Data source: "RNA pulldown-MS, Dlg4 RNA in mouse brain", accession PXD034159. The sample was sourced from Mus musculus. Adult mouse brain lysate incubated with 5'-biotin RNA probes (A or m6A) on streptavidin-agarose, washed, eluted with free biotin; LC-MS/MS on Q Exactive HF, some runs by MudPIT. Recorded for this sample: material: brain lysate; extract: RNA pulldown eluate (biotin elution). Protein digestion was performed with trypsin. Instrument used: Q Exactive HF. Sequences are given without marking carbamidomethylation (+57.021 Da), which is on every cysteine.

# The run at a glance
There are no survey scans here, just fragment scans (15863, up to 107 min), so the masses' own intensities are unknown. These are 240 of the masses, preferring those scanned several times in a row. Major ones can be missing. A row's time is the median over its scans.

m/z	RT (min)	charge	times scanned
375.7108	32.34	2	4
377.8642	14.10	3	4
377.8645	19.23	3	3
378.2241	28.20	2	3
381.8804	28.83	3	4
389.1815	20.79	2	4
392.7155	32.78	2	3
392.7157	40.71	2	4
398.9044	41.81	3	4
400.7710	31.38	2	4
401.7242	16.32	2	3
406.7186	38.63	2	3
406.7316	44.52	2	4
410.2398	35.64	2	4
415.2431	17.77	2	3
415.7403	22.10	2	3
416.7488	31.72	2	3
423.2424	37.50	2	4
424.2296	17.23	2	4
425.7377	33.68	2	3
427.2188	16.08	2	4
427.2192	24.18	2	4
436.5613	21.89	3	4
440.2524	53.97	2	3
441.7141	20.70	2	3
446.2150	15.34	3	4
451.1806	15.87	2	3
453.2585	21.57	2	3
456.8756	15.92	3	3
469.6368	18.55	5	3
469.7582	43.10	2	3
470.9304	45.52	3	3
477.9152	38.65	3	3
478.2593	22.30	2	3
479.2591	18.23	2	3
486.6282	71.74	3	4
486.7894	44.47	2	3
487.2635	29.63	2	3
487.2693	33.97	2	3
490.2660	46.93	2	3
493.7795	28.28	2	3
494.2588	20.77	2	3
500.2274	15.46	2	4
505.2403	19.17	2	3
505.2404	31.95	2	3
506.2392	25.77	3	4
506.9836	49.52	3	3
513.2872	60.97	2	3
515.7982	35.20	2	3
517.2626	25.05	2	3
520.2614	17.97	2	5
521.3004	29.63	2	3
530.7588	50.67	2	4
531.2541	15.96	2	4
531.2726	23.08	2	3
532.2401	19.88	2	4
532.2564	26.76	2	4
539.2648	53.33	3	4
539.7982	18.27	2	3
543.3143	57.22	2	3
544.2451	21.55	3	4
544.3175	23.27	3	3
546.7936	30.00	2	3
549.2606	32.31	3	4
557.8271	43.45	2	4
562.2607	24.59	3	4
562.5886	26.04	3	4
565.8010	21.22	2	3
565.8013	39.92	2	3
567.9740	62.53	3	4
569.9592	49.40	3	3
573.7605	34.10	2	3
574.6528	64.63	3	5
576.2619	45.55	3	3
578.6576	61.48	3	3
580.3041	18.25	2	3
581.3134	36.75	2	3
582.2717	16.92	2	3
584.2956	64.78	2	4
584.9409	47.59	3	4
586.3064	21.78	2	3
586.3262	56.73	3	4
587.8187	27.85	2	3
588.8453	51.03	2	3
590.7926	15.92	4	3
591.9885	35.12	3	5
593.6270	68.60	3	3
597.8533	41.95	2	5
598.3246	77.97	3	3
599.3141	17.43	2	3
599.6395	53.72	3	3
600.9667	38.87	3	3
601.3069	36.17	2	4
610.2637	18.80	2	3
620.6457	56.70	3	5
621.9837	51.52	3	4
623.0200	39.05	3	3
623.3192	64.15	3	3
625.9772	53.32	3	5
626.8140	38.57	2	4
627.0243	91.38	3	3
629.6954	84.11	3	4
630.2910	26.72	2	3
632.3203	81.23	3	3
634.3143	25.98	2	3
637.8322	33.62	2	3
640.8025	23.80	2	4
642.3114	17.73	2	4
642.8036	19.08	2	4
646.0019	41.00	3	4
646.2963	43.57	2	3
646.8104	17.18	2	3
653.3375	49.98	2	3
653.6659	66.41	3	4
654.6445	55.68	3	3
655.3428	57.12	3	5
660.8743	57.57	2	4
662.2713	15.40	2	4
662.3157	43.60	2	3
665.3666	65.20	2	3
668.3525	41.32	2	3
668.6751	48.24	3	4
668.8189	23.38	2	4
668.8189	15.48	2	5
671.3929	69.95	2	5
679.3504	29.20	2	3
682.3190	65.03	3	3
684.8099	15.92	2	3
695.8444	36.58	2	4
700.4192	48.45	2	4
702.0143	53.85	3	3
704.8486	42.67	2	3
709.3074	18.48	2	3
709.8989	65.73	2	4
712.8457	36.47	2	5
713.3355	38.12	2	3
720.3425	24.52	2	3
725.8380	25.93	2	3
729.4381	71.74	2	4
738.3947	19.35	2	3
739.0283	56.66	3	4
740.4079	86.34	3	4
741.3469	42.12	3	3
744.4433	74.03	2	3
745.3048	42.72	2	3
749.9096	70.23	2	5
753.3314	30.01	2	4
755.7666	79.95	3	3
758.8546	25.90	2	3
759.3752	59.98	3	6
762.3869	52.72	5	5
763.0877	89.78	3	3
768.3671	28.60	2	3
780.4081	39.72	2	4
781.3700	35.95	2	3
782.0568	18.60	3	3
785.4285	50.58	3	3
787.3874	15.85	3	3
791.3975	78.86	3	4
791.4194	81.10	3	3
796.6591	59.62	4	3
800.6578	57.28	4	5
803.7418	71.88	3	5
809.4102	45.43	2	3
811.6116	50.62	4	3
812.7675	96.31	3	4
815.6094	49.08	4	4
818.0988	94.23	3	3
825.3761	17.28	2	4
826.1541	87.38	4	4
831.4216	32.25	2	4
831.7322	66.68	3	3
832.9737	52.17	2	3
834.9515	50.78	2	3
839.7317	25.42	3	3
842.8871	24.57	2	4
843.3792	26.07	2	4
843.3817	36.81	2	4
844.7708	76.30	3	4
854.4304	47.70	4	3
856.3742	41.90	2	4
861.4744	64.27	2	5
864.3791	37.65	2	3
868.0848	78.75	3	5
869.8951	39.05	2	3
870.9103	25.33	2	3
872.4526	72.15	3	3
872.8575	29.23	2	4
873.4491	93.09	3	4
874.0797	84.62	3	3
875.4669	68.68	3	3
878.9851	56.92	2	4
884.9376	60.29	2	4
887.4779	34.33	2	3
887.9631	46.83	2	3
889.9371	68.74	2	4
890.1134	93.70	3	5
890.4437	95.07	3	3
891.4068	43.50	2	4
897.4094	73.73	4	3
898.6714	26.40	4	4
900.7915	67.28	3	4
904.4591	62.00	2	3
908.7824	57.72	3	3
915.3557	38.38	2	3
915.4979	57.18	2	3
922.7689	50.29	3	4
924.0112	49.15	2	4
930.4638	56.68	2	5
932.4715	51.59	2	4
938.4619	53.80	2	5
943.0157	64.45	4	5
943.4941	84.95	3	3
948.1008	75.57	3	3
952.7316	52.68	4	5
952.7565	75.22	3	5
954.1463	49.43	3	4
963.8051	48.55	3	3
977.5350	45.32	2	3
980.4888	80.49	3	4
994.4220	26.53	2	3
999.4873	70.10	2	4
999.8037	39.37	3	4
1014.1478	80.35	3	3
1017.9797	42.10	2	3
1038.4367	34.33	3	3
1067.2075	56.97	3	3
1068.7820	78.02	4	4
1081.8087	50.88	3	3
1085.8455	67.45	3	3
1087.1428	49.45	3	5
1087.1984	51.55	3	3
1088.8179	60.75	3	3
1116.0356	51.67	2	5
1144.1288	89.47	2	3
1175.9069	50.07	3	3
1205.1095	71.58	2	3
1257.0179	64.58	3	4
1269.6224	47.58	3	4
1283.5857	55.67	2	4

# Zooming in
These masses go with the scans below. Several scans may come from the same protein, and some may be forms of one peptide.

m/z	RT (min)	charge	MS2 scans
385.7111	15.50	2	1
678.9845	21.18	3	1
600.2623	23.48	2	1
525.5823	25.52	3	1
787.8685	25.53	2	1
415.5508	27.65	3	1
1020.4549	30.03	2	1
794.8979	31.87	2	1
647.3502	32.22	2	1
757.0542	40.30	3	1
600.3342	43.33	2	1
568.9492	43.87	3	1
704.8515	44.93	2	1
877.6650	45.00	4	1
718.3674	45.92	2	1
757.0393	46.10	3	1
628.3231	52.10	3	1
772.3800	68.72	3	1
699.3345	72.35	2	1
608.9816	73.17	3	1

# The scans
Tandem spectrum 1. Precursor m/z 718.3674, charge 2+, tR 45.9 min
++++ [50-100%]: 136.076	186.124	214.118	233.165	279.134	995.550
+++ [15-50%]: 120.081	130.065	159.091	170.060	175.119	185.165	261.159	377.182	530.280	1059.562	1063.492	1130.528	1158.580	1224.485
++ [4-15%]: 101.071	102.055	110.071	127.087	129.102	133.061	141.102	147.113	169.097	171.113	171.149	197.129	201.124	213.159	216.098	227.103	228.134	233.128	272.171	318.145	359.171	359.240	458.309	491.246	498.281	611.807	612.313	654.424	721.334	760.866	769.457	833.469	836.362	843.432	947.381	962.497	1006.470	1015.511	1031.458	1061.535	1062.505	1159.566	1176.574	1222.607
Candidate: NVYPEDM[Oxidation]IVALR
Conf.: 99%
Alternatives: none
From: Regulation of nuclear pre-mRNA domain-containing protein 2 (Rprd2, Q6NXI6)
Interpreted peaks: 186.124 is a2 | 214.118 is b2 | 995.550 is y9-CH4SO | 136.076 is imm Y | 1130.528 is b10-H2O | 530.280 is y9++ | 377.182 is b3 | 175.119 is y1 | 1222.607 is y10 | 612.313 is y10++ iso1 | 611.807 is y10++ | 458.309 is y4 | 769.457 is y7-CH4SO | 359.240 is y3 | 498.281 is y9-CH4SO++ | 962.497 is y8 | 102.055 is imm E | 359.171 is b3-H2O

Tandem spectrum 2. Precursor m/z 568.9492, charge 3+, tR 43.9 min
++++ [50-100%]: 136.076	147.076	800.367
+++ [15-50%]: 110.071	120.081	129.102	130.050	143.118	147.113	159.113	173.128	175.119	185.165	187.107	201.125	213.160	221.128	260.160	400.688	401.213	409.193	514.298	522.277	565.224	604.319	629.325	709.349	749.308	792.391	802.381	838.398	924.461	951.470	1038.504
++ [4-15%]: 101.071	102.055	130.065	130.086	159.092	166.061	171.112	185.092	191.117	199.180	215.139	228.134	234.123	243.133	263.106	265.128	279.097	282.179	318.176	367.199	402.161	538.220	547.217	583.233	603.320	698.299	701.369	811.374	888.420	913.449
Candidate: RHDLYDIYDLPER
Conf.: 99%
Alternatives: none
From: Zinc finger CCCH domain-containing protein 10 (Zc3h10, Q8R205)
Interpreted peaks: 136.076 is imm Y | 800.367 is b6 | 514.298 is y4 | 400.688 is b6++ | 175.119 is y1 | 629.325 is y5 | 110.071 is imm H | 792.391 is y6 | 401.213 is y3 | 522.277 is b4 | 409.193 is b3 | 913.449 is b7 | 102.055 is imm E

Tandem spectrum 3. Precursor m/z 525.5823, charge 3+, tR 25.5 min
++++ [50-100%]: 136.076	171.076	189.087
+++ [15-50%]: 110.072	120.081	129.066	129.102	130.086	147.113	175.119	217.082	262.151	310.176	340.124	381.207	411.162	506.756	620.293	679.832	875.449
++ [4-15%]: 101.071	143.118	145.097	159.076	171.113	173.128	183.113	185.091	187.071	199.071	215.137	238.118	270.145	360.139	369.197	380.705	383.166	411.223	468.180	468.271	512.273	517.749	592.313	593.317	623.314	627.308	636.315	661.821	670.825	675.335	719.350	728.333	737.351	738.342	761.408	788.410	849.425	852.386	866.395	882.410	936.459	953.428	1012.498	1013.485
Candidate: TDSTGTHSLYTTYK
Conf.: 99%
Alternatives: none
From: Signal-induced proliferation-associated 1-like protein 1 (Sipa1l1, Q8C0T5) (or a close relative)
Interpreted peaks: 136.076 is imm Y | 189.087 is a2 | 147.113 is y1 | 217.082 is b2 | 129.102 is y1-H2O | 110.072 is imm H | 130.086 is y1-NH3 | 679.832 is y12++ | 310.176 is y2 | 875.449 is y7 | 506.756 is y8++ | 159.076 is int(TG) | 675.335 is y5 | 199.071 is b2-H2O | 411.223 is y3 | 512.273 is y4 | 636.315 is y11++ | 737.351 is y13++ | 728.333 is y13-H2O++ | 1012.498 is y8 | 670.825 is y12-H2O++ | 788.410 is y6 | 627.308 is y11-H2O++ | 383.166 is int(GTHS)

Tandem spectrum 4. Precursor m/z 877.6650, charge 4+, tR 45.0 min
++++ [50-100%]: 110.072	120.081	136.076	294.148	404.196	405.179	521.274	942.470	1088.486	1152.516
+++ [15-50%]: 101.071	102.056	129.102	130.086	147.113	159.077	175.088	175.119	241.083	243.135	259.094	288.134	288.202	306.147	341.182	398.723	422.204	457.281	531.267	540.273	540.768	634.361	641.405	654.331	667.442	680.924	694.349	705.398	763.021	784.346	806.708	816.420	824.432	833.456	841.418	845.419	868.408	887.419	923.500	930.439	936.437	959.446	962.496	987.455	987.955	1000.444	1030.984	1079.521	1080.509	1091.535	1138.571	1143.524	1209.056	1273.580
Candidate: ASFFAASDENHRPLSAASNSDQLEEQALVQM[Oxidation]K
Conf.: 99%
Alternatives: none
From: Signal-induced proliferation-associated 1-like protein 1 (Sipa1l1, Q8C0T5)
Interpreted peaks: 1152.516 is b22++ | 1088.486 is b21++ | 521.274 is y4 | 120.081 is imm F | 110.072 is imm H | 404.196 is y3-H2O | 405.179 is y3-NH3 | 294.148 is y2 | 705.398 is y6 | 422.204 is y3 | 634.361 is y5 | 288.134 is b3-H2O | 101.071 is imm Q | 1079.521 is y20-NH3++ | 987.955 is b19++ iso1 | 962.496 is y8 | 129.102 is y1-H2O | 816.420 is y7-NH3 | 1209.056 is b23++ | 1030.984 is b20++ | 1091.535 is y9 | 147.113 is y1 | 241.083 is int(EE-H2O) | 243.135 is int(LE) | 930.439 is b18++ | 1273.580 is b24++ | 1143.524 is b22-H2O++ | 987.455 is b19++ | 868.408 is y15++ | 833.456 is y7 | 259.094 is int(EE) | 306.147 is b3 | 130.086 is y1-NH3 | 102.056 is imm E | 159.077 is b2

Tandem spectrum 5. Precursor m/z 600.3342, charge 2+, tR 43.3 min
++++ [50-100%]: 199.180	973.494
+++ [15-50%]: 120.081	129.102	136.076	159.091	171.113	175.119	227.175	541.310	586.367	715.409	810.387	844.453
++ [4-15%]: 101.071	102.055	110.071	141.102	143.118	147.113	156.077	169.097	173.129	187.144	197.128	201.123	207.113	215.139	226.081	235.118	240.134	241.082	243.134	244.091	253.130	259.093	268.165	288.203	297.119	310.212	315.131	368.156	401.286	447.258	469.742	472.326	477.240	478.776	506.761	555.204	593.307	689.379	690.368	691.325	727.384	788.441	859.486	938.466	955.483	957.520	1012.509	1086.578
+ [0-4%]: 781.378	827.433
Candidate: LLEEENALLR
Conf.: 99%
Alternatives: none
From: Zinc finger CCCH domain-containing protein 10 (Zc3h10, Q8R205)
Interpreted peaks: 199.180 is a2 | 973.494 is y8 | 227.175 is b2 | 844.453 is y7 | 175.119 is y1 | 715.409 is y6 | 586.367 is y5 | 955.483 is y8-H2O | 1086.578 is y9 | 288.203 is y2 | 297.119 is int(ENA-H2O) | 215.139 is int(LE-CO) | 243.134 is int(LE) | 401.286 is y3 | 102.055 is imm E | 226.081 is int(EN-H2O) | 241.082 is int(EE-H2O) | 244.091 is int(EN) | 472.326 is y4 | 259.093 is int(EE) | 315.131 is int(ENA) | 781.378 is b7-H2O

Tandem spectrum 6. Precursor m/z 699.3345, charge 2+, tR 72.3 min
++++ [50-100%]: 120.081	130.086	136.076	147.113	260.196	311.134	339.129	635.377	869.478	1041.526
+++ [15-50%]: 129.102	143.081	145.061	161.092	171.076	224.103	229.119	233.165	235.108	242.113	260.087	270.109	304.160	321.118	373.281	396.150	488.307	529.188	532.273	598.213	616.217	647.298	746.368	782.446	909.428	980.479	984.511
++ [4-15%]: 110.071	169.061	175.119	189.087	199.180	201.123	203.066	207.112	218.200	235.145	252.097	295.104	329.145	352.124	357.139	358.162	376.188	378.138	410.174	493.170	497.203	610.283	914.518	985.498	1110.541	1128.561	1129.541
Candidate: [Gln->pyro-Glu]-QGTSGDSFFDLLK
Conf.: 99%
Alternatives: none
From: Signal-induced proliferation-associated 1-like protein 1 (Sipa1l1, Q8C0T5)
Interpreted peaks: 147.113 is y1 | 120.081 is imm F | 869.478 is y7 | 1041.526 is y9 | 260.196 is y2 | 130.086 is y1-NH3 | 339.129 is b4-H2O | 635.377 is y5 | 488.307 is y4 | 984.511 is y8 | 396.150 is b5-H2O | 129.102 is y1-H2O | 782.446 is y6 | 260.087 is int(SGD) | 270.109 is b3 | 373.281 is y3 | 161.092 is int(TS-CO) | 242.113 is a3 | 529.188 is b6 | 229.119 is int(DL) | 171.076 is int(TS-H2O) | 598.213 is b7-H2O | 145.061 is int(SG) | 616.217 is b7 | 235.108 is int(SF) | 357.139 is b4 | 169.061 is b2 | 497.203 is int(DSFF) | 207.112 is int(SF-CO) | 201.123 is int(DL-CO) | 1128.561 is y10 | 189.087 is int(TS) | 329.145 is a4 | 410.174 is int(FFD) | 1110.541 is y10-H2O | 252.097 is b3-H2O | 203.066 is int(DS) | 376.188 is int(FDL)

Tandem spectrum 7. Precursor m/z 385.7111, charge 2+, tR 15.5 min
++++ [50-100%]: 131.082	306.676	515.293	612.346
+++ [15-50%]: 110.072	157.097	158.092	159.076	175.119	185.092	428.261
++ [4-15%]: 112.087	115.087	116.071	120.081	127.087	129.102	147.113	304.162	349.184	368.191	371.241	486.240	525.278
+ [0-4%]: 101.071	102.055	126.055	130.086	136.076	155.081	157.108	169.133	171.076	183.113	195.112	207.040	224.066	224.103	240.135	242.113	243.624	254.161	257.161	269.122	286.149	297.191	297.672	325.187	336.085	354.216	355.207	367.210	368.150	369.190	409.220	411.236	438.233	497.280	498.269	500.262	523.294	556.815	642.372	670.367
Candidate: SAPSGPVR
Conf.: 99%
Alternatives: none
From: RNA-binding motif protein, X chromosome (Rbmx, Q9WV02)
Interpreted peaks: 306.676 is y6++ | 515.293 is y5 | 612.346 is y6 | 131.082 is a2 | 428.261 is y4 | 175.119 is y1 | 158.092 is y1-NH3 | 159.076 is b2 | 157.097 is int(PS-CO) | 185.092 is int(PS) | 371.241 is y3 | 112.087 is imm R-NH3 | 127.087 is int(GP-CO) | 297.672 is y6-H2O++ | 497.280 is y5-H2O | 155.081 is int(GP) | 224.103 is int(PSG-H2O) | 157.108 is y1-H2O | 498.269 is y5-NH3 | 242.113 is int(PSG) | 411.236 is y4-NH3 | 438.233 is int(PSGPV) | 257.161 is y2-NH3 | 354.216 is y3-NH3

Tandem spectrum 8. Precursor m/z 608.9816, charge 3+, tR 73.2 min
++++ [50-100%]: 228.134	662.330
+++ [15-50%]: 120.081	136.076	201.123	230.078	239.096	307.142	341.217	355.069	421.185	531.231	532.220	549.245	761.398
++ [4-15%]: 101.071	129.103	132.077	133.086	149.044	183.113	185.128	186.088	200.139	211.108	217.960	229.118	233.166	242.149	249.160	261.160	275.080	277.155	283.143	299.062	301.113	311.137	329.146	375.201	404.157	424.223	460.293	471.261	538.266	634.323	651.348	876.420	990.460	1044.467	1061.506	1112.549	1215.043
Candidate: LNLFYLANDVIQNCK
Conf.: 99%
Alternatives: none
From: Regulation of nuclear pre-mRNA domain-containing protein 2 (Rprd2, Q6NXI6)
Interpreted peaks: 662.330 is y5 | 228.134 is b2 | 549.245 is y4 | 421.185 is y3 | 532.220 is y4-NH3 | 136.076 is imm Y | 341.217 is b3 | 307.142 is y2 | 531.231 is y4-H2O | 120.081 is imm F | 230.078 is int(ND) | 761.398 is y6 | 990.460 is y8 | 424.223 is int(LFY) | 211.108 is b2-NH3 | 375.201 is int(NLF) | 471.261 is b4-NH3 | 876.420 is y7 | 129.103 is y1-H2O | 249.160 is int(YL-CO) | 301.113 is int(AND) | 538.266 is int(NLFY) | 404.157 is y3-NH3 | 311.137 is int(FY) | 200.139 is a2 | 242.149 is int(IQ) | 261.160 is int(LF) | 634.323 is b5-NH3 | 277.155 is int(YL) | 283.143 is int(FY-CO) | 651.348 is b5 | 233.166 is int(LF-CO) | 275.080 is int(NC) | 1061.506 is y9 | 1044.467 is y9-NH3 | 186.088 is int(AN) | 185.128 is int(LA) | 101.071 is imm Q | 329.146 is int(NDV)

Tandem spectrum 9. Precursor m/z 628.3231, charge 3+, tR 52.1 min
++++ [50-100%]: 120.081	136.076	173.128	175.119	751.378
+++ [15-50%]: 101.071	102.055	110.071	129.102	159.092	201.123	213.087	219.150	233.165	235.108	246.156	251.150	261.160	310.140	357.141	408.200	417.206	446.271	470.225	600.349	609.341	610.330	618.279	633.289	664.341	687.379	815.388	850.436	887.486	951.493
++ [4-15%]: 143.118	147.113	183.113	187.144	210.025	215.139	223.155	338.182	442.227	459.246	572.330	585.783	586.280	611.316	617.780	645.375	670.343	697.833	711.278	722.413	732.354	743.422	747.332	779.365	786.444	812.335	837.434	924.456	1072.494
Candidate: LSPGSDIYVTVSSM[Oxidation]ALAR
Conf.: 99%
Alternatives: none
From: Signal-induced proliferation-associated 1-like protein 1 (Sipa1l1, Q8C0T5)
Interpreted peaks: 136.076 is imm Y | 175.119 is y1 | 751.378 is y7 | 173.128 is a2 | 201.123 is b2 | 687.379 is y7-CH4SO | 951.493 is y9 | 357.141 is int(PGSD) | 815.388 is b8-H2O | 633.289 is int(PGSDIY) | 246.156 is y2 | 664.341 is y6 | 850.436 is y8 | 470.225 is int(PGSDI) | 600.349 is y6-CH4SO | 183.113 is b2-H2O | 670.343 is b7 | 786.444 is y8-CH4SO | 442.227 is b5

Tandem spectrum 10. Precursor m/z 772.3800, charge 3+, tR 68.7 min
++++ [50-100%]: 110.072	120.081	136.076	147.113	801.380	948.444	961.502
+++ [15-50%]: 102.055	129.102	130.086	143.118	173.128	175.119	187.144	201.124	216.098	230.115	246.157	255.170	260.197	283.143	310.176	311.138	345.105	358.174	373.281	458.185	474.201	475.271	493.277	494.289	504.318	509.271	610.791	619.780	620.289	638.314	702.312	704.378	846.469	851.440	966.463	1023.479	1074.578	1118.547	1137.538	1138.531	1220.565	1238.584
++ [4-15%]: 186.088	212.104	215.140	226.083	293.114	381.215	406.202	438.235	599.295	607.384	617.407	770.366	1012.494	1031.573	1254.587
Candidate: NGPSLTEALENAGIFYEAQYK
Conf.: 99%
Alternatives: none
From: Regulation of nuclear pre-mRNA domain-containing protein 2 (Rprd2, Q6NXI6)
Interpreted peaks: 948.444 is y7 | 120.081 is imm F | 147.113 is y1 | 801.380 is y6 | 136.076 is imm Y | 130.086 is y1-NH3 | 638.314 is y5 | 1118.547 is y9 | 509.271 is y4 | 310.176 is y2 | 129.102 is y1-H2O | 102.055 is imm E | 770.366 is b8 | 1254.587 is b13 | 438.235 is y3 | 1012.494 is b10

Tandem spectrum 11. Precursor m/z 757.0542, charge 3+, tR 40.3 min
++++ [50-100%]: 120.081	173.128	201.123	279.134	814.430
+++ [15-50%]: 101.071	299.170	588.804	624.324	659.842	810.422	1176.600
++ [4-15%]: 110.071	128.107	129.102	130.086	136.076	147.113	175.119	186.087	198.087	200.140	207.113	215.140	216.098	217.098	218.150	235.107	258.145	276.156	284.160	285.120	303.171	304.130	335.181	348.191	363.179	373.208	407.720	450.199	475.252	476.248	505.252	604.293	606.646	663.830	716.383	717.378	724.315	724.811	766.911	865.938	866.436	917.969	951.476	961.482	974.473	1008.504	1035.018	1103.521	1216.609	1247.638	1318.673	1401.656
Candidate: SIFSSQSTLAAPAGHPPTSGVEK
Conf.: 99%
Alternatives: none
From: Regulation of nuclear pre-mRNA domain-containing protein 2 (Rprd2, Q6NXI6)
Interpreted peaks: 173.128 is a2 | 120.081 is imm F | 814.430 is y8 | 201.123 is b2 | 1176.600 is y12 | 588.804 is y12++ | 659.842 is y14++ | 101.071 is imm Q | 624.324 is y13++ | 810.422 is y17++ | 1247.638 is y13 | 235.107 is int(FS) | 717.378 is y7 | 147.113 is y1 | 1318.673 is b14 | 129.102 is y1-H2O | 716.383 is y15++ | 348.191 is b3 | 216.098 is int(SQ) | 207.113 is int(FS-CO) | 766.911 is y16++ | 363.179 is int(PAGH) | 961.482 is y20++ | 110.071 is imm H | 866.436 is y18-NH3++ iso1 | 1035.018 is y21++ | 130.086 is y1-NH3 | 215.140 is int(TL) | 917.969 is y19++ | 276.156 is y2 | 198.087 is int(SQ-H2O) | 373.208 is int(STLA) | 407.720 is y8++ | 476.248 is y9++ | 865.938 is y18-NH3++ | 217.098 is int(FS-H2O) | 1008.504 is y10 | 258.145 is y2-H2O | 951.476 is b9 | 450.199 is int(FSSQ)
Probably mixed in: IGQLEEQLEQEAK, charge 2, m/z 757.89; its peaks: 218.150 is y2 | 299.170 is b3 | 475.252 is y4 | 604.293 is y5 | 974.473 is y8 | 1103.521 is y9 | 1216.609 is y10

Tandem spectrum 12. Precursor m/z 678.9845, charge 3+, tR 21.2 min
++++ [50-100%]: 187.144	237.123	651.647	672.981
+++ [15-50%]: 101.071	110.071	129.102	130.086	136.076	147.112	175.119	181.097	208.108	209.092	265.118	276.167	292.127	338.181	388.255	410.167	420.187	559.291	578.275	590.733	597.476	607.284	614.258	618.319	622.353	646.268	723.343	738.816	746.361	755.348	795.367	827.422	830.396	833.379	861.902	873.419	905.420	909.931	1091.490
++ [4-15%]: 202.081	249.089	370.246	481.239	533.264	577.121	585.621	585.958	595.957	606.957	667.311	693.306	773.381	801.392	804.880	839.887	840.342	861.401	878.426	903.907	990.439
Candidate: QPSGGVERPSSLM[Oxidation]DSSQEK
Conf.: 99%
Alternatives: none
From: Regulation of nuclear pre-mRNA domain-containing protein 2 (Rprd2, Q6NXI6)
Interpreted peaks: 672.981 is parent-H2O+++ | 237.123 is y4-H2O++ | 873.419 is y17-CH4SO++ | 208.108 is b2-H2O | 129.102 is y1-H2O | 209.092 is b2-NH3 | 905.420 is y17++ | 147.112 is y1 | 755.348 is y13++ | 101.071 is a1 | 410.167 is b5-NH3 | 861.902 is y16++ | 578.275 is y5 | 130.086 is y1-NH3 | 833.379 is y15++ | 723.343 is y13-CH4SO++ | 693.306 is y6 | 840.342 is y7 | 801.392 is y15-CH4SO++ | 202.081 is int(SGG) | 804.880 is y14++

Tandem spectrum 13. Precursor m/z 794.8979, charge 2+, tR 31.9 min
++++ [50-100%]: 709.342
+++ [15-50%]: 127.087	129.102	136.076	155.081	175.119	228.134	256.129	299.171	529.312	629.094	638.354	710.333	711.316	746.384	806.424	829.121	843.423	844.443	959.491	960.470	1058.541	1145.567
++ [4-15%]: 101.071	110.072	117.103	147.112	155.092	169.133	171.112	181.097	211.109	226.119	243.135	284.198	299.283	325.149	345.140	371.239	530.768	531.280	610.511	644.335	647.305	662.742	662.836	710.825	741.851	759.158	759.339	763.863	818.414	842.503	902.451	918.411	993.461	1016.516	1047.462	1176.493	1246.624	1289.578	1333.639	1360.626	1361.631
Candidate: GPTSTSVDSIDGTPVR
Conf.: 99%
Alternatives: none
From: Regulation of nuclear pre-mRNA domain-containing protein 2 (Rprd2, Q6NXI6)
Interpreted peaks: 709.342 is y14-NH3++ | 228.134 is a3 | 844.443 is y8 | 959.491 is y9 | 1058.541 is y10 | 529.312 is y5 | 1145.567 is y11 | 175.119 is y1 | 127.087 is a2 | 155.081 is b2 | 256.129 is b3 | 1246.624 is y12 | 371.239 is y3 | 644.335 is y6 | 1333.639 is y13 | 325.149 is b4-H2O

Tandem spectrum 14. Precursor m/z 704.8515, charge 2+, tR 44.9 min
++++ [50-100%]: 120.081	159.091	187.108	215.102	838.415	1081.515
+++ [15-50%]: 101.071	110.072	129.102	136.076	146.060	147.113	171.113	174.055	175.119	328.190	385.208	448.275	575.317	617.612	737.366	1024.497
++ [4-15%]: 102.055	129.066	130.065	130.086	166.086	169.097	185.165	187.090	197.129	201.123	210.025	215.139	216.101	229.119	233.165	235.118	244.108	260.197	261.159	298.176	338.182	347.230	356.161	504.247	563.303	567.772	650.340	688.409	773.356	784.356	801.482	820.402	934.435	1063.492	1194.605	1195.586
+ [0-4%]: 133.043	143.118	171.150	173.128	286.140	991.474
Candidate: DVIGWTSSDTSLK
Conf.: 99%
Alternatives: none
From: Signal-induced proliferation-associated 1-like protein 1 (Sipa1l1, Q8C0T5)
Interpreted peaks: 187.108 is a2 | 215.102 is b2 | 1081.515 is y10 | 838.415 is y8 | 159.091 is imm W | 737.366 is y7 | 129.102 is y1-H2O | 1024.497 is y9 | 147.113 is y1 | 448.275 is y4 | 385.208 is b4 | 171.113 is int(IG) | 328.190 is b3 | 1194.605 is y11 | 130.086 is y1-NH3 | 347.230 is y3 | 650.340 is y6 | 820.402 is y8-H2O | 244.108 is int(GW) | 201.123 is int(SL) | 563.303 is y5 | 260.197 is y2 | 173.128 is int(SL-CO) | 143.118 is int(IG-CO)

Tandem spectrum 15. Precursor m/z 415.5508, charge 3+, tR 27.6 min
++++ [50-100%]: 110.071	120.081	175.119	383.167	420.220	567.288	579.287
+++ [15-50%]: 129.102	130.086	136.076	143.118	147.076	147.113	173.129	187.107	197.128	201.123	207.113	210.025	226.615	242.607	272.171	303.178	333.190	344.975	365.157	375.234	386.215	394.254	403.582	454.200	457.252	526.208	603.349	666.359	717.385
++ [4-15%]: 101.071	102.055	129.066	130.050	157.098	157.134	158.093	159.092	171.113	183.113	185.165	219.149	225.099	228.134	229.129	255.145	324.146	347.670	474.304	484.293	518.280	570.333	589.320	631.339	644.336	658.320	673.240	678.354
Candidate: HSASPVVFSSAR
Conf.: 99%
Alternatives: none
From: Signal-induced proliferation-associated 1-like protein 1 (Sipa1l1, Q8C0T5)
Interpreted peaks: 120.081 is imm F | 567.288 is y5 | 175.119 is y1 | 383.167 is b4 | 420.220 is y4 | 110.071 is imm H | 579.287 is b6 | 666.359 is y6 | 365.157 is b4-H2O | 197.128 is int(PV) | 333.190 is y3 | 158.093 is y1-NH3 | 225.099 is b2 | 678.354 is b7 | 229.129 is y2-NH3
Probably mixed in: HWSDM[Oxidation]LANPR, charge 3, m/z 414.86; its peaks: 272.171 is y2 | 324.146 is b2 | 386.215 is y3 | 457.252 is y4 | 526.208 is b4 | 570.333 is y5 | 673.240 is b5

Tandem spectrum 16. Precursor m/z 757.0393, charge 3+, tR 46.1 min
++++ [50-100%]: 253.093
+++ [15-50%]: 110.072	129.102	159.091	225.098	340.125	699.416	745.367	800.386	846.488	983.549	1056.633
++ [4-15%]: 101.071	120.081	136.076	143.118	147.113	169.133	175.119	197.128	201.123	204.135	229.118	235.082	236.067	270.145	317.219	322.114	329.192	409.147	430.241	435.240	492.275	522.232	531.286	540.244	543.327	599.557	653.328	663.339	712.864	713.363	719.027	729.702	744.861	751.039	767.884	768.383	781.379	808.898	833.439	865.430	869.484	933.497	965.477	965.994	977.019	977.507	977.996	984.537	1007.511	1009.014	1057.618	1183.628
Candidate: DHSSLLQGTM[Oxidation]AEHFGVLTGPR
Conf.: 99%
Alternatives: none
From: Regulation of nuclear pre-mRNA domain-containing protein 2 (Rprd2, Q6NXI6)
Interpreted peaks: 253.093 is b2 | 699.416 is y7 | 110.072 is imm H | 846.488 is y8 | 225.098 is a2 | 983.549 is y9 | 340.125 is b3 | 745.367 is y14++ iso1 | 800.386 is y15-NH3++ | 175.119 is y1 | 1009.014 is y19++ | 543.327 is y5 | 322.114 is b3-H2O | 409.147 is b4-H2O | 540.244 is b5 | 751.039 is parent-H2O+++ | 120.081 is imm F | 865.430 is y16++ | 653.328 is b6 | 977.019 is y19-CH4SO++ | 522.232 is b5-H2O | 1183.628 is y11 | 933.497 is y18-CH4SO++ | 744.861 is y14++ | 833.439 is y16-CH4SO++ | 808.898 is y15++ | 201.123 is int(SL) | 492.275 is y9++ | 781.379 is b7 | 713.363 is y14-CH4SO++ iso1 | 329.192 is y3 | 235.082 is b2-H2O | 430.241 is y4 | 101.071 is imm Q | 712.864 is y14-CH4SO++ | 965.477 is y18++

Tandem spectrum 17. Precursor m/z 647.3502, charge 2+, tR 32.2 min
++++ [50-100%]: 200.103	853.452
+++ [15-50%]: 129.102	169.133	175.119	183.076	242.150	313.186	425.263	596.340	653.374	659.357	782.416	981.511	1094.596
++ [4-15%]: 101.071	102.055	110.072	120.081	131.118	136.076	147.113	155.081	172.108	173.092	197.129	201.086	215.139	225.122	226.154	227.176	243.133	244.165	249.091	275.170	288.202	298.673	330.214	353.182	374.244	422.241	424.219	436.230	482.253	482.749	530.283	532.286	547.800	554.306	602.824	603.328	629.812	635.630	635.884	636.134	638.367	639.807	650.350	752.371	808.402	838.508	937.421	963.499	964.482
Candidate: AQLQAEVEHLR
Conf.: 99%
Alternatives: none
From: Signal-induced proliferation-associated 1-like protein 1 (Sipa1l1, Q8C0T5)
Interpreted peaks: 200.103 is b2 | 853.452 is y7 | 1094.596 is y9 | 981.511 is y8 | 183.076 is b2-NH3 | 782.416 is y6 | 175.119 is y1 | 313.186 is b3 | 653.374 is y5 | 242.150 is int(QL) | 425.263 is y3 | 482.749 is y8-NH3++ | 110.072 is imm H | 554.306 is y4 | 964.482 is y8-NH3 | 288.202 is y2 | 173.092 is int(AE-CO) | 482.253 is y8-H2O++ | 101.071 is imm Q | 102.055 is imm E | 547.800 is y9++ | 201.086 is int(AE) | 963.499 is y8-H2O | 603.328 is y10-H2O++ iso1 | 172.108 is a2 | 424.219 is b4-NH3 | 602.824 is y10-H2O++

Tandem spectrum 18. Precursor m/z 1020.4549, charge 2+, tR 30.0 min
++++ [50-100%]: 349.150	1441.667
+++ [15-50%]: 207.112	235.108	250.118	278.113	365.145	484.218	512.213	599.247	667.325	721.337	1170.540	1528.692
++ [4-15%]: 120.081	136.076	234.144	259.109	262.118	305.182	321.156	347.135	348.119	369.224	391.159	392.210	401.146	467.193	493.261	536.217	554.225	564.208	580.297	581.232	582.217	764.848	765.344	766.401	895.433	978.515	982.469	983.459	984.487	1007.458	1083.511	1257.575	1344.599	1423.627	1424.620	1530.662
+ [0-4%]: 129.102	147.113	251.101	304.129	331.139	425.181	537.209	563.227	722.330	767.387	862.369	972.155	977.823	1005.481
Candidate: SFNYSPSSSTSEVSSTSASK
Conf.: 99%
Alternatives: none
From: Regulation of nuclear pre-mRNA domain-containing protein 2 (Rprd2, Q6NXI6)
Interpreted peaks: 1441.667 is y15 | 349.150 is b3 | 667.325 is y7 | 207.112 is a2 | 235.108 is b2 | 278.113 is int(NY) | 1528.692 is y16 | 250.118 is int(NY-CO) | 721.337 is y15++ | 599.247 is b5 | 365.145 is int(NYS) | 512.213 is b4 | 484.218 is a4 | 1170.540 is y12 | 392.210 is y4 | 766.401 is y8 | 982.469 is y10 | 262.118 is int(FN) | 1257.575 is y13 | 234.144 is y2 | 1344.599 is y14 | 1083.511 is y11 | 582.217 is b5-NH3 | 580.297 is y6 | 120.081 is imm F | 347.135 is int(NYS-H2O) | 895.433 is y9 | 136.076 is imm Y | 493.261 is y5 | 765.344 is y16++ iso1 | 581.232 is b5-H2O | 321.156 is a3 | 1424.620 is y15-NH3 | 764.848 is y16++ | 305.182 is y3 | 251.101 is int(YS) | 331.139 is b3-H2O | 425.181 is int(FNY) | 129.102 is y1-H2O | 147.113 is y1

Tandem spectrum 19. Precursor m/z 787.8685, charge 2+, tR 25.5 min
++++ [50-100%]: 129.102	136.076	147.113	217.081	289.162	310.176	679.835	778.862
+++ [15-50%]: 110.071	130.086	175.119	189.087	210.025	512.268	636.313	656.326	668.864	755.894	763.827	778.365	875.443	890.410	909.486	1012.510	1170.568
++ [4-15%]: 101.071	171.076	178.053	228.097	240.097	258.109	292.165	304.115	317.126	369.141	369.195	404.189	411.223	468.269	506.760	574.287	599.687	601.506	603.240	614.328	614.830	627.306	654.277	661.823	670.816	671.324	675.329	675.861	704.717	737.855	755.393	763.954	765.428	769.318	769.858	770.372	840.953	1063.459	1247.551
The same neutral mass as scan 3, in a different charge state and at about the same time. Shared peaks include that scan's y3, y4, y5, y7, y8, y8++, y11++ and y12++.
Candidate: TDSTGTHSLYTTYK
Conf.: 99%
Alternatives: none
From: Signal-induced proliferation-associated 1-like protein 1 (Sipa1l1, Q8C0T5) (or a close relative)
Interpreted peaks: 136.076 is imm Y | 217.081 is b2 | 129.102 is y1-H2O | 310.176 is y2 | 679.835 is y12++ | 778.862 is parent-H2O++ | 147.113 is y1 | 1012.510 is y8 | 875.443 is y7 | 189.087 is a2 | 130.086 is y1-NH3 | 110.071 is imm H | 512.268 is y4 | 636.313 is y11++ | 1170.568 is y10 | 671.324 is y12-NH3++ | 411.223 is y3 | 1063.459 is b10 | 627.306 is y11-H2O++ | 675.329 is y5 | 670.816 is y12-H2O++ | 1247.551 is b12-H2O | 769.318 is b8-H2O | 292.165 is y2-H2O | 304.115 is b3 | 506.760 is y8++

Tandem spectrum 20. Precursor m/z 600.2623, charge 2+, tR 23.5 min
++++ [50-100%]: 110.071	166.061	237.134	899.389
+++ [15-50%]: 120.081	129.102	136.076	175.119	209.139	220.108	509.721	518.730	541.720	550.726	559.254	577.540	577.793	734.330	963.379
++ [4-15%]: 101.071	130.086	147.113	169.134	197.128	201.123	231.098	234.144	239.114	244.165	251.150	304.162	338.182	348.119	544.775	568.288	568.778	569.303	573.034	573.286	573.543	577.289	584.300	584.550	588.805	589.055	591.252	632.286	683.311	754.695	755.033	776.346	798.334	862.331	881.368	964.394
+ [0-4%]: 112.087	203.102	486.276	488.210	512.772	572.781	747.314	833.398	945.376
Candidate: VHTDDFYM[Oxidation]R
Conf.: 99%
Alternatives: none
From: Signal-induced proliferation-associated 1-like protein 1 (Sipa1l1, Q8C0T5)
Interpreted peaks: 237.134 is b2 | 110.071 is imm H | 899.389 is y7-CH4SO | 136.076 is imm Y | 963.379 is y7 | 175.119 is y1 | 209.139 is a2 | 541.720 is y8-H2O++ | 518.730 is y8-CH4SO++ | 550.726 is y8++ | 120.081 is imm F | 568.288 is y4-CH4SO | 683.311 is y5-CH4SO | 632.286 is y4 | 591.252 is parent-H2O++ | 862.331 is y6 | 338.182 is b3 | 747.314 is y5 | 112.087 is imm R-NH3 | 945.376 is y7-H2O

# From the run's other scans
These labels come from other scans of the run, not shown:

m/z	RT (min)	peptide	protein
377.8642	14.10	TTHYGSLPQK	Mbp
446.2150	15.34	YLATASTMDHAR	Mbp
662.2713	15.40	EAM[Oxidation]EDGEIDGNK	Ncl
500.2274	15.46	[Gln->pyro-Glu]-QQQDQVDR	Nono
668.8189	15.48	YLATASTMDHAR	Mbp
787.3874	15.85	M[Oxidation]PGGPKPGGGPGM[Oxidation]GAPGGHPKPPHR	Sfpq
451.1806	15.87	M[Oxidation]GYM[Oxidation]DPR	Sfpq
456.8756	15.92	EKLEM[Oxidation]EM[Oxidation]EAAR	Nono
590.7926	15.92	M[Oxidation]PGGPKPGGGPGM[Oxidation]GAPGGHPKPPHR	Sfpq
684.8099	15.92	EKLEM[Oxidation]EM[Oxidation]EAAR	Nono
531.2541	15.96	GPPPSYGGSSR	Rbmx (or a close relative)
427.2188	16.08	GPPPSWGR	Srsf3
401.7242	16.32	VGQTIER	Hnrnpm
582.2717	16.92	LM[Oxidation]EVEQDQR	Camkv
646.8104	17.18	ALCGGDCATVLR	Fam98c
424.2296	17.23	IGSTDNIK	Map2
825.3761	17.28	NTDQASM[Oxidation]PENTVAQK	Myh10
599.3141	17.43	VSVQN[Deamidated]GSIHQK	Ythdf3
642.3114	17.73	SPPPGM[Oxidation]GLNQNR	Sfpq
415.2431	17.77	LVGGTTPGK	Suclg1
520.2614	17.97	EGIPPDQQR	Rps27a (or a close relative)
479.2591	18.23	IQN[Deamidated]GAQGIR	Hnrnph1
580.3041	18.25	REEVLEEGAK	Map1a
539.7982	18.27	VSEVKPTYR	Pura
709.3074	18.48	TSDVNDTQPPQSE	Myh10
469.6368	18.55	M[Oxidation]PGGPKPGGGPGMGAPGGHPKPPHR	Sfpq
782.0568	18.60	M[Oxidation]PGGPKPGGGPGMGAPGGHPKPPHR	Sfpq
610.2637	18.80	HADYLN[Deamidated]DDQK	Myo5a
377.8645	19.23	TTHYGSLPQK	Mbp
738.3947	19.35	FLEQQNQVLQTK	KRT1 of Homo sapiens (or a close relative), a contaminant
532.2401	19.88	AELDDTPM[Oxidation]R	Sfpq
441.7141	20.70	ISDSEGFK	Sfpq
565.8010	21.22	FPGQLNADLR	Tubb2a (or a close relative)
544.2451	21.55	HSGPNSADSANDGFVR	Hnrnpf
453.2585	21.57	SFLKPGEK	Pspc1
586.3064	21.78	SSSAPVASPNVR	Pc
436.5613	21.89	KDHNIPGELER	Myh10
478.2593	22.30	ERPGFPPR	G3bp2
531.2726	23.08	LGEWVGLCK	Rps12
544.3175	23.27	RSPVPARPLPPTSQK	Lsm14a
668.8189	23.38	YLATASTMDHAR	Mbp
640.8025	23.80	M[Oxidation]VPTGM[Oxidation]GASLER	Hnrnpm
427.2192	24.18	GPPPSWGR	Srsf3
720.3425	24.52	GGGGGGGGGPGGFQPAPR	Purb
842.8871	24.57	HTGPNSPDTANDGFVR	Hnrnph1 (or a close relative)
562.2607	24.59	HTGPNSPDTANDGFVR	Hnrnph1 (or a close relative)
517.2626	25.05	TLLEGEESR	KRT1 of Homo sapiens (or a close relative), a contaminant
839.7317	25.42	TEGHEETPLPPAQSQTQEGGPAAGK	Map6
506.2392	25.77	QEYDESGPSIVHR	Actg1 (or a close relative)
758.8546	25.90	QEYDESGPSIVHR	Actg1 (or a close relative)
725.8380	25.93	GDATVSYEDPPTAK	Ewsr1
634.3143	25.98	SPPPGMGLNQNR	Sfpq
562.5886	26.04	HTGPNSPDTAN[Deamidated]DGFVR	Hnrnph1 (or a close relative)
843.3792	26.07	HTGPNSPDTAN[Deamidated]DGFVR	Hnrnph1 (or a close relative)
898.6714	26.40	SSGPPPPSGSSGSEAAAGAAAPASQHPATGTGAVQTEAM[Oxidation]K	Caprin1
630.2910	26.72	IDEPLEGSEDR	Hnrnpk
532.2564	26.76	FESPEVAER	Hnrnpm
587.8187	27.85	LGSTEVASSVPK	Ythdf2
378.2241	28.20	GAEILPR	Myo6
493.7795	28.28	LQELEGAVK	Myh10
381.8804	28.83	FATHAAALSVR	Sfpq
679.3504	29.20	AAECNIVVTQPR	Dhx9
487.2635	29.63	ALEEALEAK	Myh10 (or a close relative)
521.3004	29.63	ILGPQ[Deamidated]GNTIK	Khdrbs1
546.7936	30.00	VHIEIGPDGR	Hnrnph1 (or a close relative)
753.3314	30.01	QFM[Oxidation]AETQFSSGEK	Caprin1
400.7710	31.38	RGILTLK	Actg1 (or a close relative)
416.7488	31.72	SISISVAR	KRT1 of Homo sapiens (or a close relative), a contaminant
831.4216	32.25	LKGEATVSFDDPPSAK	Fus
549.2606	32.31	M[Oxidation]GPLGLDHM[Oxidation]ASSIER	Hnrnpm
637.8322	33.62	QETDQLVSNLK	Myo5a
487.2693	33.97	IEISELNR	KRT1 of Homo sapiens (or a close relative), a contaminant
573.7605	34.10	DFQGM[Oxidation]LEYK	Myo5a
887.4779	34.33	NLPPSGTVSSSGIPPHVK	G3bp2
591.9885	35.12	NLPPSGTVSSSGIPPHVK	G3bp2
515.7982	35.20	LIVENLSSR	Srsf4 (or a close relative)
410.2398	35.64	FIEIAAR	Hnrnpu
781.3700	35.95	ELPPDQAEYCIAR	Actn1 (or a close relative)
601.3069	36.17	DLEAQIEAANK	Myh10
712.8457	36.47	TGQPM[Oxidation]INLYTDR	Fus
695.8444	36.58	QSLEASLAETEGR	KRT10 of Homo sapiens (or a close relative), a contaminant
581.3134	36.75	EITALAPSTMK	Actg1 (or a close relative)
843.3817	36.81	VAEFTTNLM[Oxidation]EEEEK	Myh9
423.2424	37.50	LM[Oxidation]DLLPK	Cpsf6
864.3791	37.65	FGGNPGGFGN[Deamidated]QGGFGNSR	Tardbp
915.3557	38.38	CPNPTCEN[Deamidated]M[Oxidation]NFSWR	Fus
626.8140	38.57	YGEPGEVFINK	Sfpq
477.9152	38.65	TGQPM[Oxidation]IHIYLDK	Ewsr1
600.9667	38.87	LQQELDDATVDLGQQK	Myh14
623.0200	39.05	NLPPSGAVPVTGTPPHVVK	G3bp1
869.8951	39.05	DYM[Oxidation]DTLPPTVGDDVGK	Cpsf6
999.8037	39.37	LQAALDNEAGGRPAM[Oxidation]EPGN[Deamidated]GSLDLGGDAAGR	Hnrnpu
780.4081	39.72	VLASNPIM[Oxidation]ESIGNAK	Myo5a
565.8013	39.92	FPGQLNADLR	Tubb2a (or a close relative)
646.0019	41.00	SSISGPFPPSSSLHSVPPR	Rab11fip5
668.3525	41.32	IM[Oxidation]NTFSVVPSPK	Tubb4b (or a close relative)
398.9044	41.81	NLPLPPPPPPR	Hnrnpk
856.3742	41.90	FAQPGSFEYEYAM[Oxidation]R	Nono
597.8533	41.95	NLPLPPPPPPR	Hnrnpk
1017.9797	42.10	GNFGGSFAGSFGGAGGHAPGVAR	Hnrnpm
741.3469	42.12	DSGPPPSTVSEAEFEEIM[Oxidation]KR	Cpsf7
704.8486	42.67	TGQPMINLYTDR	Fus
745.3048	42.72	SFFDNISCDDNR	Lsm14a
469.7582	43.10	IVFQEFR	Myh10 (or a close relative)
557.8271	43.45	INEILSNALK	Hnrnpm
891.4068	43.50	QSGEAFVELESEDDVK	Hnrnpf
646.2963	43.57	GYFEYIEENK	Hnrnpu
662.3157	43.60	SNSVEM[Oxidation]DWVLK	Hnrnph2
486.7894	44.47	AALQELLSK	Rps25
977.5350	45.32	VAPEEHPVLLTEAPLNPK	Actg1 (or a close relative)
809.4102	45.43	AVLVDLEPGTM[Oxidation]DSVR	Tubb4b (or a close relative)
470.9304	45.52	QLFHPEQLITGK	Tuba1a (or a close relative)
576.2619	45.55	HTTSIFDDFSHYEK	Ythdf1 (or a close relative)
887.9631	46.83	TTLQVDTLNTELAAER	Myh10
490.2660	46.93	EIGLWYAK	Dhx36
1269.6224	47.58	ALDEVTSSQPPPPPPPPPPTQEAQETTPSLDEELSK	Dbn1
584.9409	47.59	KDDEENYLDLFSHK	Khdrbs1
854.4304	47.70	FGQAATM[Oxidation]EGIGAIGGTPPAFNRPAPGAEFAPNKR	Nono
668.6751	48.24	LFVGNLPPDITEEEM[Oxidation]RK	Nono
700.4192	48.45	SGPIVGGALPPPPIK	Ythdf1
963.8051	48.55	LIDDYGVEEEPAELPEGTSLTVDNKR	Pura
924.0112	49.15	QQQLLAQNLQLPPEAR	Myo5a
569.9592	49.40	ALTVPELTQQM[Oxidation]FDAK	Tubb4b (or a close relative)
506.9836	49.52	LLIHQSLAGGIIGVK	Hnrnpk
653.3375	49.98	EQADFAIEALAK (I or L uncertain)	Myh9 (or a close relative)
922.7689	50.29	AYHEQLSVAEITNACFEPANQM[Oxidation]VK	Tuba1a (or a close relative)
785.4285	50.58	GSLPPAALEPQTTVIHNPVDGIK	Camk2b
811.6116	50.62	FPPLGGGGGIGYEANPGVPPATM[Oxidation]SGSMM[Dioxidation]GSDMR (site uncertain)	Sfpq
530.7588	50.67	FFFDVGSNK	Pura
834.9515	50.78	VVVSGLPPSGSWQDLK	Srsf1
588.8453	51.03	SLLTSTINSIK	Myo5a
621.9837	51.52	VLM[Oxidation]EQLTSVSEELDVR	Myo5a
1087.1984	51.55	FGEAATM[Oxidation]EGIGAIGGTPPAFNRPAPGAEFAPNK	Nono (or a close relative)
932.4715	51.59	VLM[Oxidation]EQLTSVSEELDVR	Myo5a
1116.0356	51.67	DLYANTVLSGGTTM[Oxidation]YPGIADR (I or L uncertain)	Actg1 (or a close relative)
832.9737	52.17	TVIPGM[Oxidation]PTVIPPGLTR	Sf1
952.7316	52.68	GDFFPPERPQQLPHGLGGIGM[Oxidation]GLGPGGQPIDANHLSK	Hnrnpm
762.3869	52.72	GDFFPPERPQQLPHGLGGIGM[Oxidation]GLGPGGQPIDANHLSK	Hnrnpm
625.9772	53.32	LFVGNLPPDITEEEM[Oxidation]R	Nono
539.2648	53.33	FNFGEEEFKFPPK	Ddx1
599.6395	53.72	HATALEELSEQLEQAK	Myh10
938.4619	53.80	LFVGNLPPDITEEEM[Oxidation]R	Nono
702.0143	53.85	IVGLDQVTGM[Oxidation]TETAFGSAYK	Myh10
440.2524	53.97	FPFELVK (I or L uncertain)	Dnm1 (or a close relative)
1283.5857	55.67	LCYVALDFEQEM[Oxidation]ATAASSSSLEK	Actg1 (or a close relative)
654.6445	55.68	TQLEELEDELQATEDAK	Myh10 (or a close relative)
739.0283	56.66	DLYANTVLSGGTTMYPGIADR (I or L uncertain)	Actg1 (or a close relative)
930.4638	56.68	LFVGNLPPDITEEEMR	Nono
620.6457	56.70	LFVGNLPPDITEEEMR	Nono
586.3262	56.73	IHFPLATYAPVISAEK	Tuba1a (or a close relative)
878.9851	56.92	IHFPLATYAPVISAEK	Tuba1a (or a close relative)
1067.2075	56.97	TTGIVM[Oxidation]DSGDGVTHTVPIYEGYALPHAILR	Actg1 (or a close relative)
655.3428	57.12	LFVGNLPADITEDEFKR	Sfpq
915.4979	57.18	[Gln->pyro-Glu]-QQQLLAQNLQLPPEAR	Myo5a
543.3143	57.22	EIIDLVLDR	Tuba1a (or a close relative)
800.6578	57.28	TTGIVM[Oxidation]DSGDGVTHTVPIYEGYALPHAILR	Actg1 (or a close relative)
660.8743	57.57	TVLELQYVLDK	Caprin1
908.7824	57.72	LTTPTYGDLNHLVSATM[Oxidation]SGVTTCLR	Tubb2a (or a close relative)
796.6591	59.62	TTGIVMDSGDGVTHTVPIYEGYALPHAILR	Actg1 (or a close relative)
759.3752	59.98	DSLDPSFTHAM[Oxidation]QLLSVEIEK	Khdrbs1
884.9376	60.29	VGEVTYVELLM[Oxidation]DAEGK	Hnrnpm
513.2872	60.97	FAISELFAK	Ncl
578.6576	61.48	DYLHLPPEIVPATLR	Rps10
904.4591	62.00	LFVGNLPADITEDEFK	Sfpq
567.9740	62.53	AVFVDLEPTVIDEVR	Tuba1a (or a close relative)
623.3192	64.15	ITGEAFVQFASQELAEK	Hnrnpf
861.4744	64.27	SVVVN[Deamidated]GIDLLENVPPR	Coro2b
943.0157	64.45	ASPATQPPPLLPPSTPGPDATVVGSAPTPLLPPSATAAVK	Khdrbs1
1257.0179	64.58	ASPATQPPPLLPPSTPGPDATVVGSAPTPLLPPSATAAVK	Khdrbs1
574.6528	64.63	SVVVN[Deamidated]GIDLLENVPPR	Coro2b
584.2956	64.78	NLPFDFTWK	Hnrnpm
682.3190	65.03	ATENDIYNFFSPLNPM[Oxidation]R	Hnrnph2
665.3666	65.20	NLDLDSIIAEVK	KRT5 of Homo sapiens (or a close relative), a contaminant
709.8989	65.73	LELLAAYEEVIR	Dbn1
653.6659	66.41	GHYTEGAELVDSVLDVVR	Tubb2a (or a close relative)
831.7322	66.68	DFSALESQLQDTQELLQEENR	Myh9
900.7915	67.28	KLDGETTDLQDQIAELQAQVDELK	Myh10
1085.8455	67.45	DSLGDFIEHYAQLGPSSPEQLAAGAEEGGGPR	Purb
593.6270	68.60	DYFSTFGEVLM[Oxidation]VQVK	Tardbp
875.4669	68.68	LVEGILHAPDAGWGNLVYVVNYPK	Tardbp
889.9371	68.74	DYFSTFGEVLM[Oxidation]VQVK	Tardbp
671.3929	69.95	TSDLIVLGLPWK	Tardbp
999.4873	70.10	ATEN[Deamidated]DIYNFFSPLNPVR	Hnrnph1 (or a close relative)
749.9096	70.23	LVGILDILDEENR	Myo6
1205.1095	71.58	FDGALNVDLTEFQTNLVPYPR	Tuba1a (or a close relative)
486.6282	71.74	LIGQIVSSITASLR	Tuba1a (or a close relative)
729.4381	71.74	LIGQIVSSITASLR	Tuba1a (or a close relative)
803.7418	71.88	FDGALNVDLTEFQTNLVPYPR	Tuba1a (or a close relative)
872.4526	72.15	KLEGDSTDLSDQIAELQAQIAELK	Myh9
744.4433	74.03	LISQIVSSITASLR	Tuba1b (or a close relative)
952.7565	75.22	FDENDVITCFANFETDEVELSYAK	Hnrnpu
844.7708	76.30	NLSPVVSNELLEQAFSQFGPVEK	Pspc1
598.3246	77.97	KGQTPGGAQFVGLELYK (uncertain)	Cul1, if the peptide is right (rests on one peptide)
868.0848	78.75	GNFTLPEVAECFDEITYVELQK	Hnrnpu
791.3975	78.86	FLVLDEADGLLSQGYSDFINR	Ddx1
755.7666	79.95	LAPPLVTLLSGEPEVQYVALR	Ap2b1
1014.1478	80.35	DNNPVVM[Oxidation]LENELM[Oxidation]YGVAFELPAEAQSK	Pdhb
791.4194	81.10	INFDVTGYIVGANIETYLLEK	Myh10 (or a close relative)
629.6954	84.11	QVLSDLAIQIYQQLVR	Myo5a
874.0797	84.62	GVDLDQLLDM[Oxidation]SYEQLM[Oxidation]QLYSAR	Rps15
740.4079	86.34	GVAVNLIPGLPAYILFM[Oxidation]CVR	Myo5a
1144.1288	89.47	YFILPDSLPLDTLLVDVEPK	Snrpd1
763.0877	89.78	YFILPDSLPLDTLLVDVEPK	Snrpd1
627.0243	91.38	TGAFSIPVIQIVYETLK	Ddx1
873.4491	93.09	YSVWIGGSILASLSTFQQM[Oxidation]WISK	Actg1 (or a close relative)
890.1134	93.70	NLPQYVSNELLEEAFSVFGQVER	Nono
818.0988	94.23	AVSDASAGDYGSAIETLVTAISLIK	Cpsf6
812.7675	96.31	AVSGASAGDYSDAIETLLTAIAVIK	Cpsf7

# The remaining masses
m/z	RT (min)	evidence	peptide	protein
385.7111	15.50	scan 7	SAPSGPVR	Rbmx
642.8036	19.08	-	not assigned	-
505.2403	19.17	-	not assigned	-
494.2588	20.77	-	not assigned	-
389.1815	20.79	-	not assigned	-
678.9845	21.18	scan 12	QPSGGVERPSSLM[Oxidation]DSSQEK	Rprd2
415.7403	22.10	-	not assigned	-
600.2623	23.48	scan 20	VHTDDFYM[Oxidation]R	Sipa1l1
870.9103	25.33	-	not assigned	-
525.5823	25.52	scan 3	TDSTGTHSLYTTYK	Sipa1l1 (or a close relative)
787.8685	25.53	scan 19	TDSTGTHSLYTTYK	Sipa1l1 (or a close relative)
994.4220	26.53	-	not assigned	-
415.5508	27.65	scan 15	HSASPVVFSSAR	Sipa1l1
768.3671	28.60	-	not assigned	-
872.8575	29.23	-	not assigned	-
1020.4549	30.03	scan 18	SFNYSPSSSTSEVSSTSASK	Rprd2
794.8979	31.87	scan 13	GPTSTSVDSIDGTPVR	Rprd2
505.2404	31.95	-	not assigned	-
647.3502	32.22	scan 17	AQLQAEVEHLR	Sipa1l1
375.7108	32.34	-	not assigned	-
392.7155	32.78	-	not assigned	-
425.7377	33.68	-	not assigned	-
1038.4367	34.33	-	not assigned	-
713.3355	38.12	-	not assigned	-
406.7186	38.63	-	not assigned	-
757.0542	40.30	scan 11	SIFSSQSTLAAPAGHPPTSGVEK	Rprd2
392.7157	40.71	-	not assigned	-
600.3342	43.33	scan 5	LLEEENALLR	Zc3h10
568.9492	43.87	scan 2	RHDLYDIYDLPER	Zc3h10
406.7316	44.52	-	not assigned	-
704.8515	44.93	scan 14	DVIGWTSSDTSLK	Sipa1l1
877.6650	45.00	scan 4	ASFFAASDENHRPLSAASNSDQLEEQALVQM[Oxidation]K	Sipa1l1
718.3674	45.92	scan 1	NVYPEDM[Oxidation]IVALR	Rprd2
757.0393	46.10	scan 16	DHSSLLQGTM[Oxidation]AEHFGVLTGPR	Rprd2
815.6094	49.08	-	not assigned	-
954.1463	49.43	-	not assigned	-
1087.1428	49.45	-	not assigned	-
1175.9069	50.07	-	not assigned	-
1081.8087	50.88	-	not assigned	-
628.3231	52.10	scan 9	LSPGSDIYVTVSSM[Oxidation]ALAR	Sipa1l1
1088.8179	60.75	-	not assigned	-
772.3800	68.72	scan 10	NGPSLTEALENAGIFYEAQYK	Rprd2
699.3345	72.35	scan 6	[Gln->pyro-Glu]-QGTSGDSFFDLLK	Sipa1l1
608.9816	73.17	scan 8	LNLFYLANDVIQNCK	Rprd2
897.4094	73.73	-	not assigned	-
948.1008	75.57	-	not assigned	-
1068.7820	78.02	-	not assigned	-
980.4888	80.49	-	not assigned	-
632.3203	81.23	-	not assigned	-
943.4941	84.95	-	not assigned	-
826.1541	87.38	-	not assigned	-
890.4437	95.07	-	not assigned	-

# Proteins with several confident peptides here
- Scans 1, 8, 10, 11, 12, 13, 16 and 18: 8 peptides of Regulation of nuclear pre-mRNA domain-containing protein 2 (Rprd2, Q6NXI6). These scans cover residues 75-89, 131-142, 281-301, 608-627, 730-745, 821-839, 992-1014 and 1344-1364 of its 1469 residues.
- Scans 2 and 5: 2 peptides of Zinc finger CCCH domain-containing protein 10 (Zc3h10, Q8R205). These scans cover residues 187-199 and 240-249 of its 435 residues.
- Scans 3, 4, 6, 9, 14, 15, 17, 19 and 20: 8 peptides of Signal-induced proliferation-associated 1-like protein 1 (Sipa1l1, Q8C0T5). These scans cover residues 29-37, 215-227, 665-678, 903-915, 1126-1143, 1409-1420, 1673-1704 and 1741-1751 of its 1782 residues. 1 of the peptides could also come from a close relative.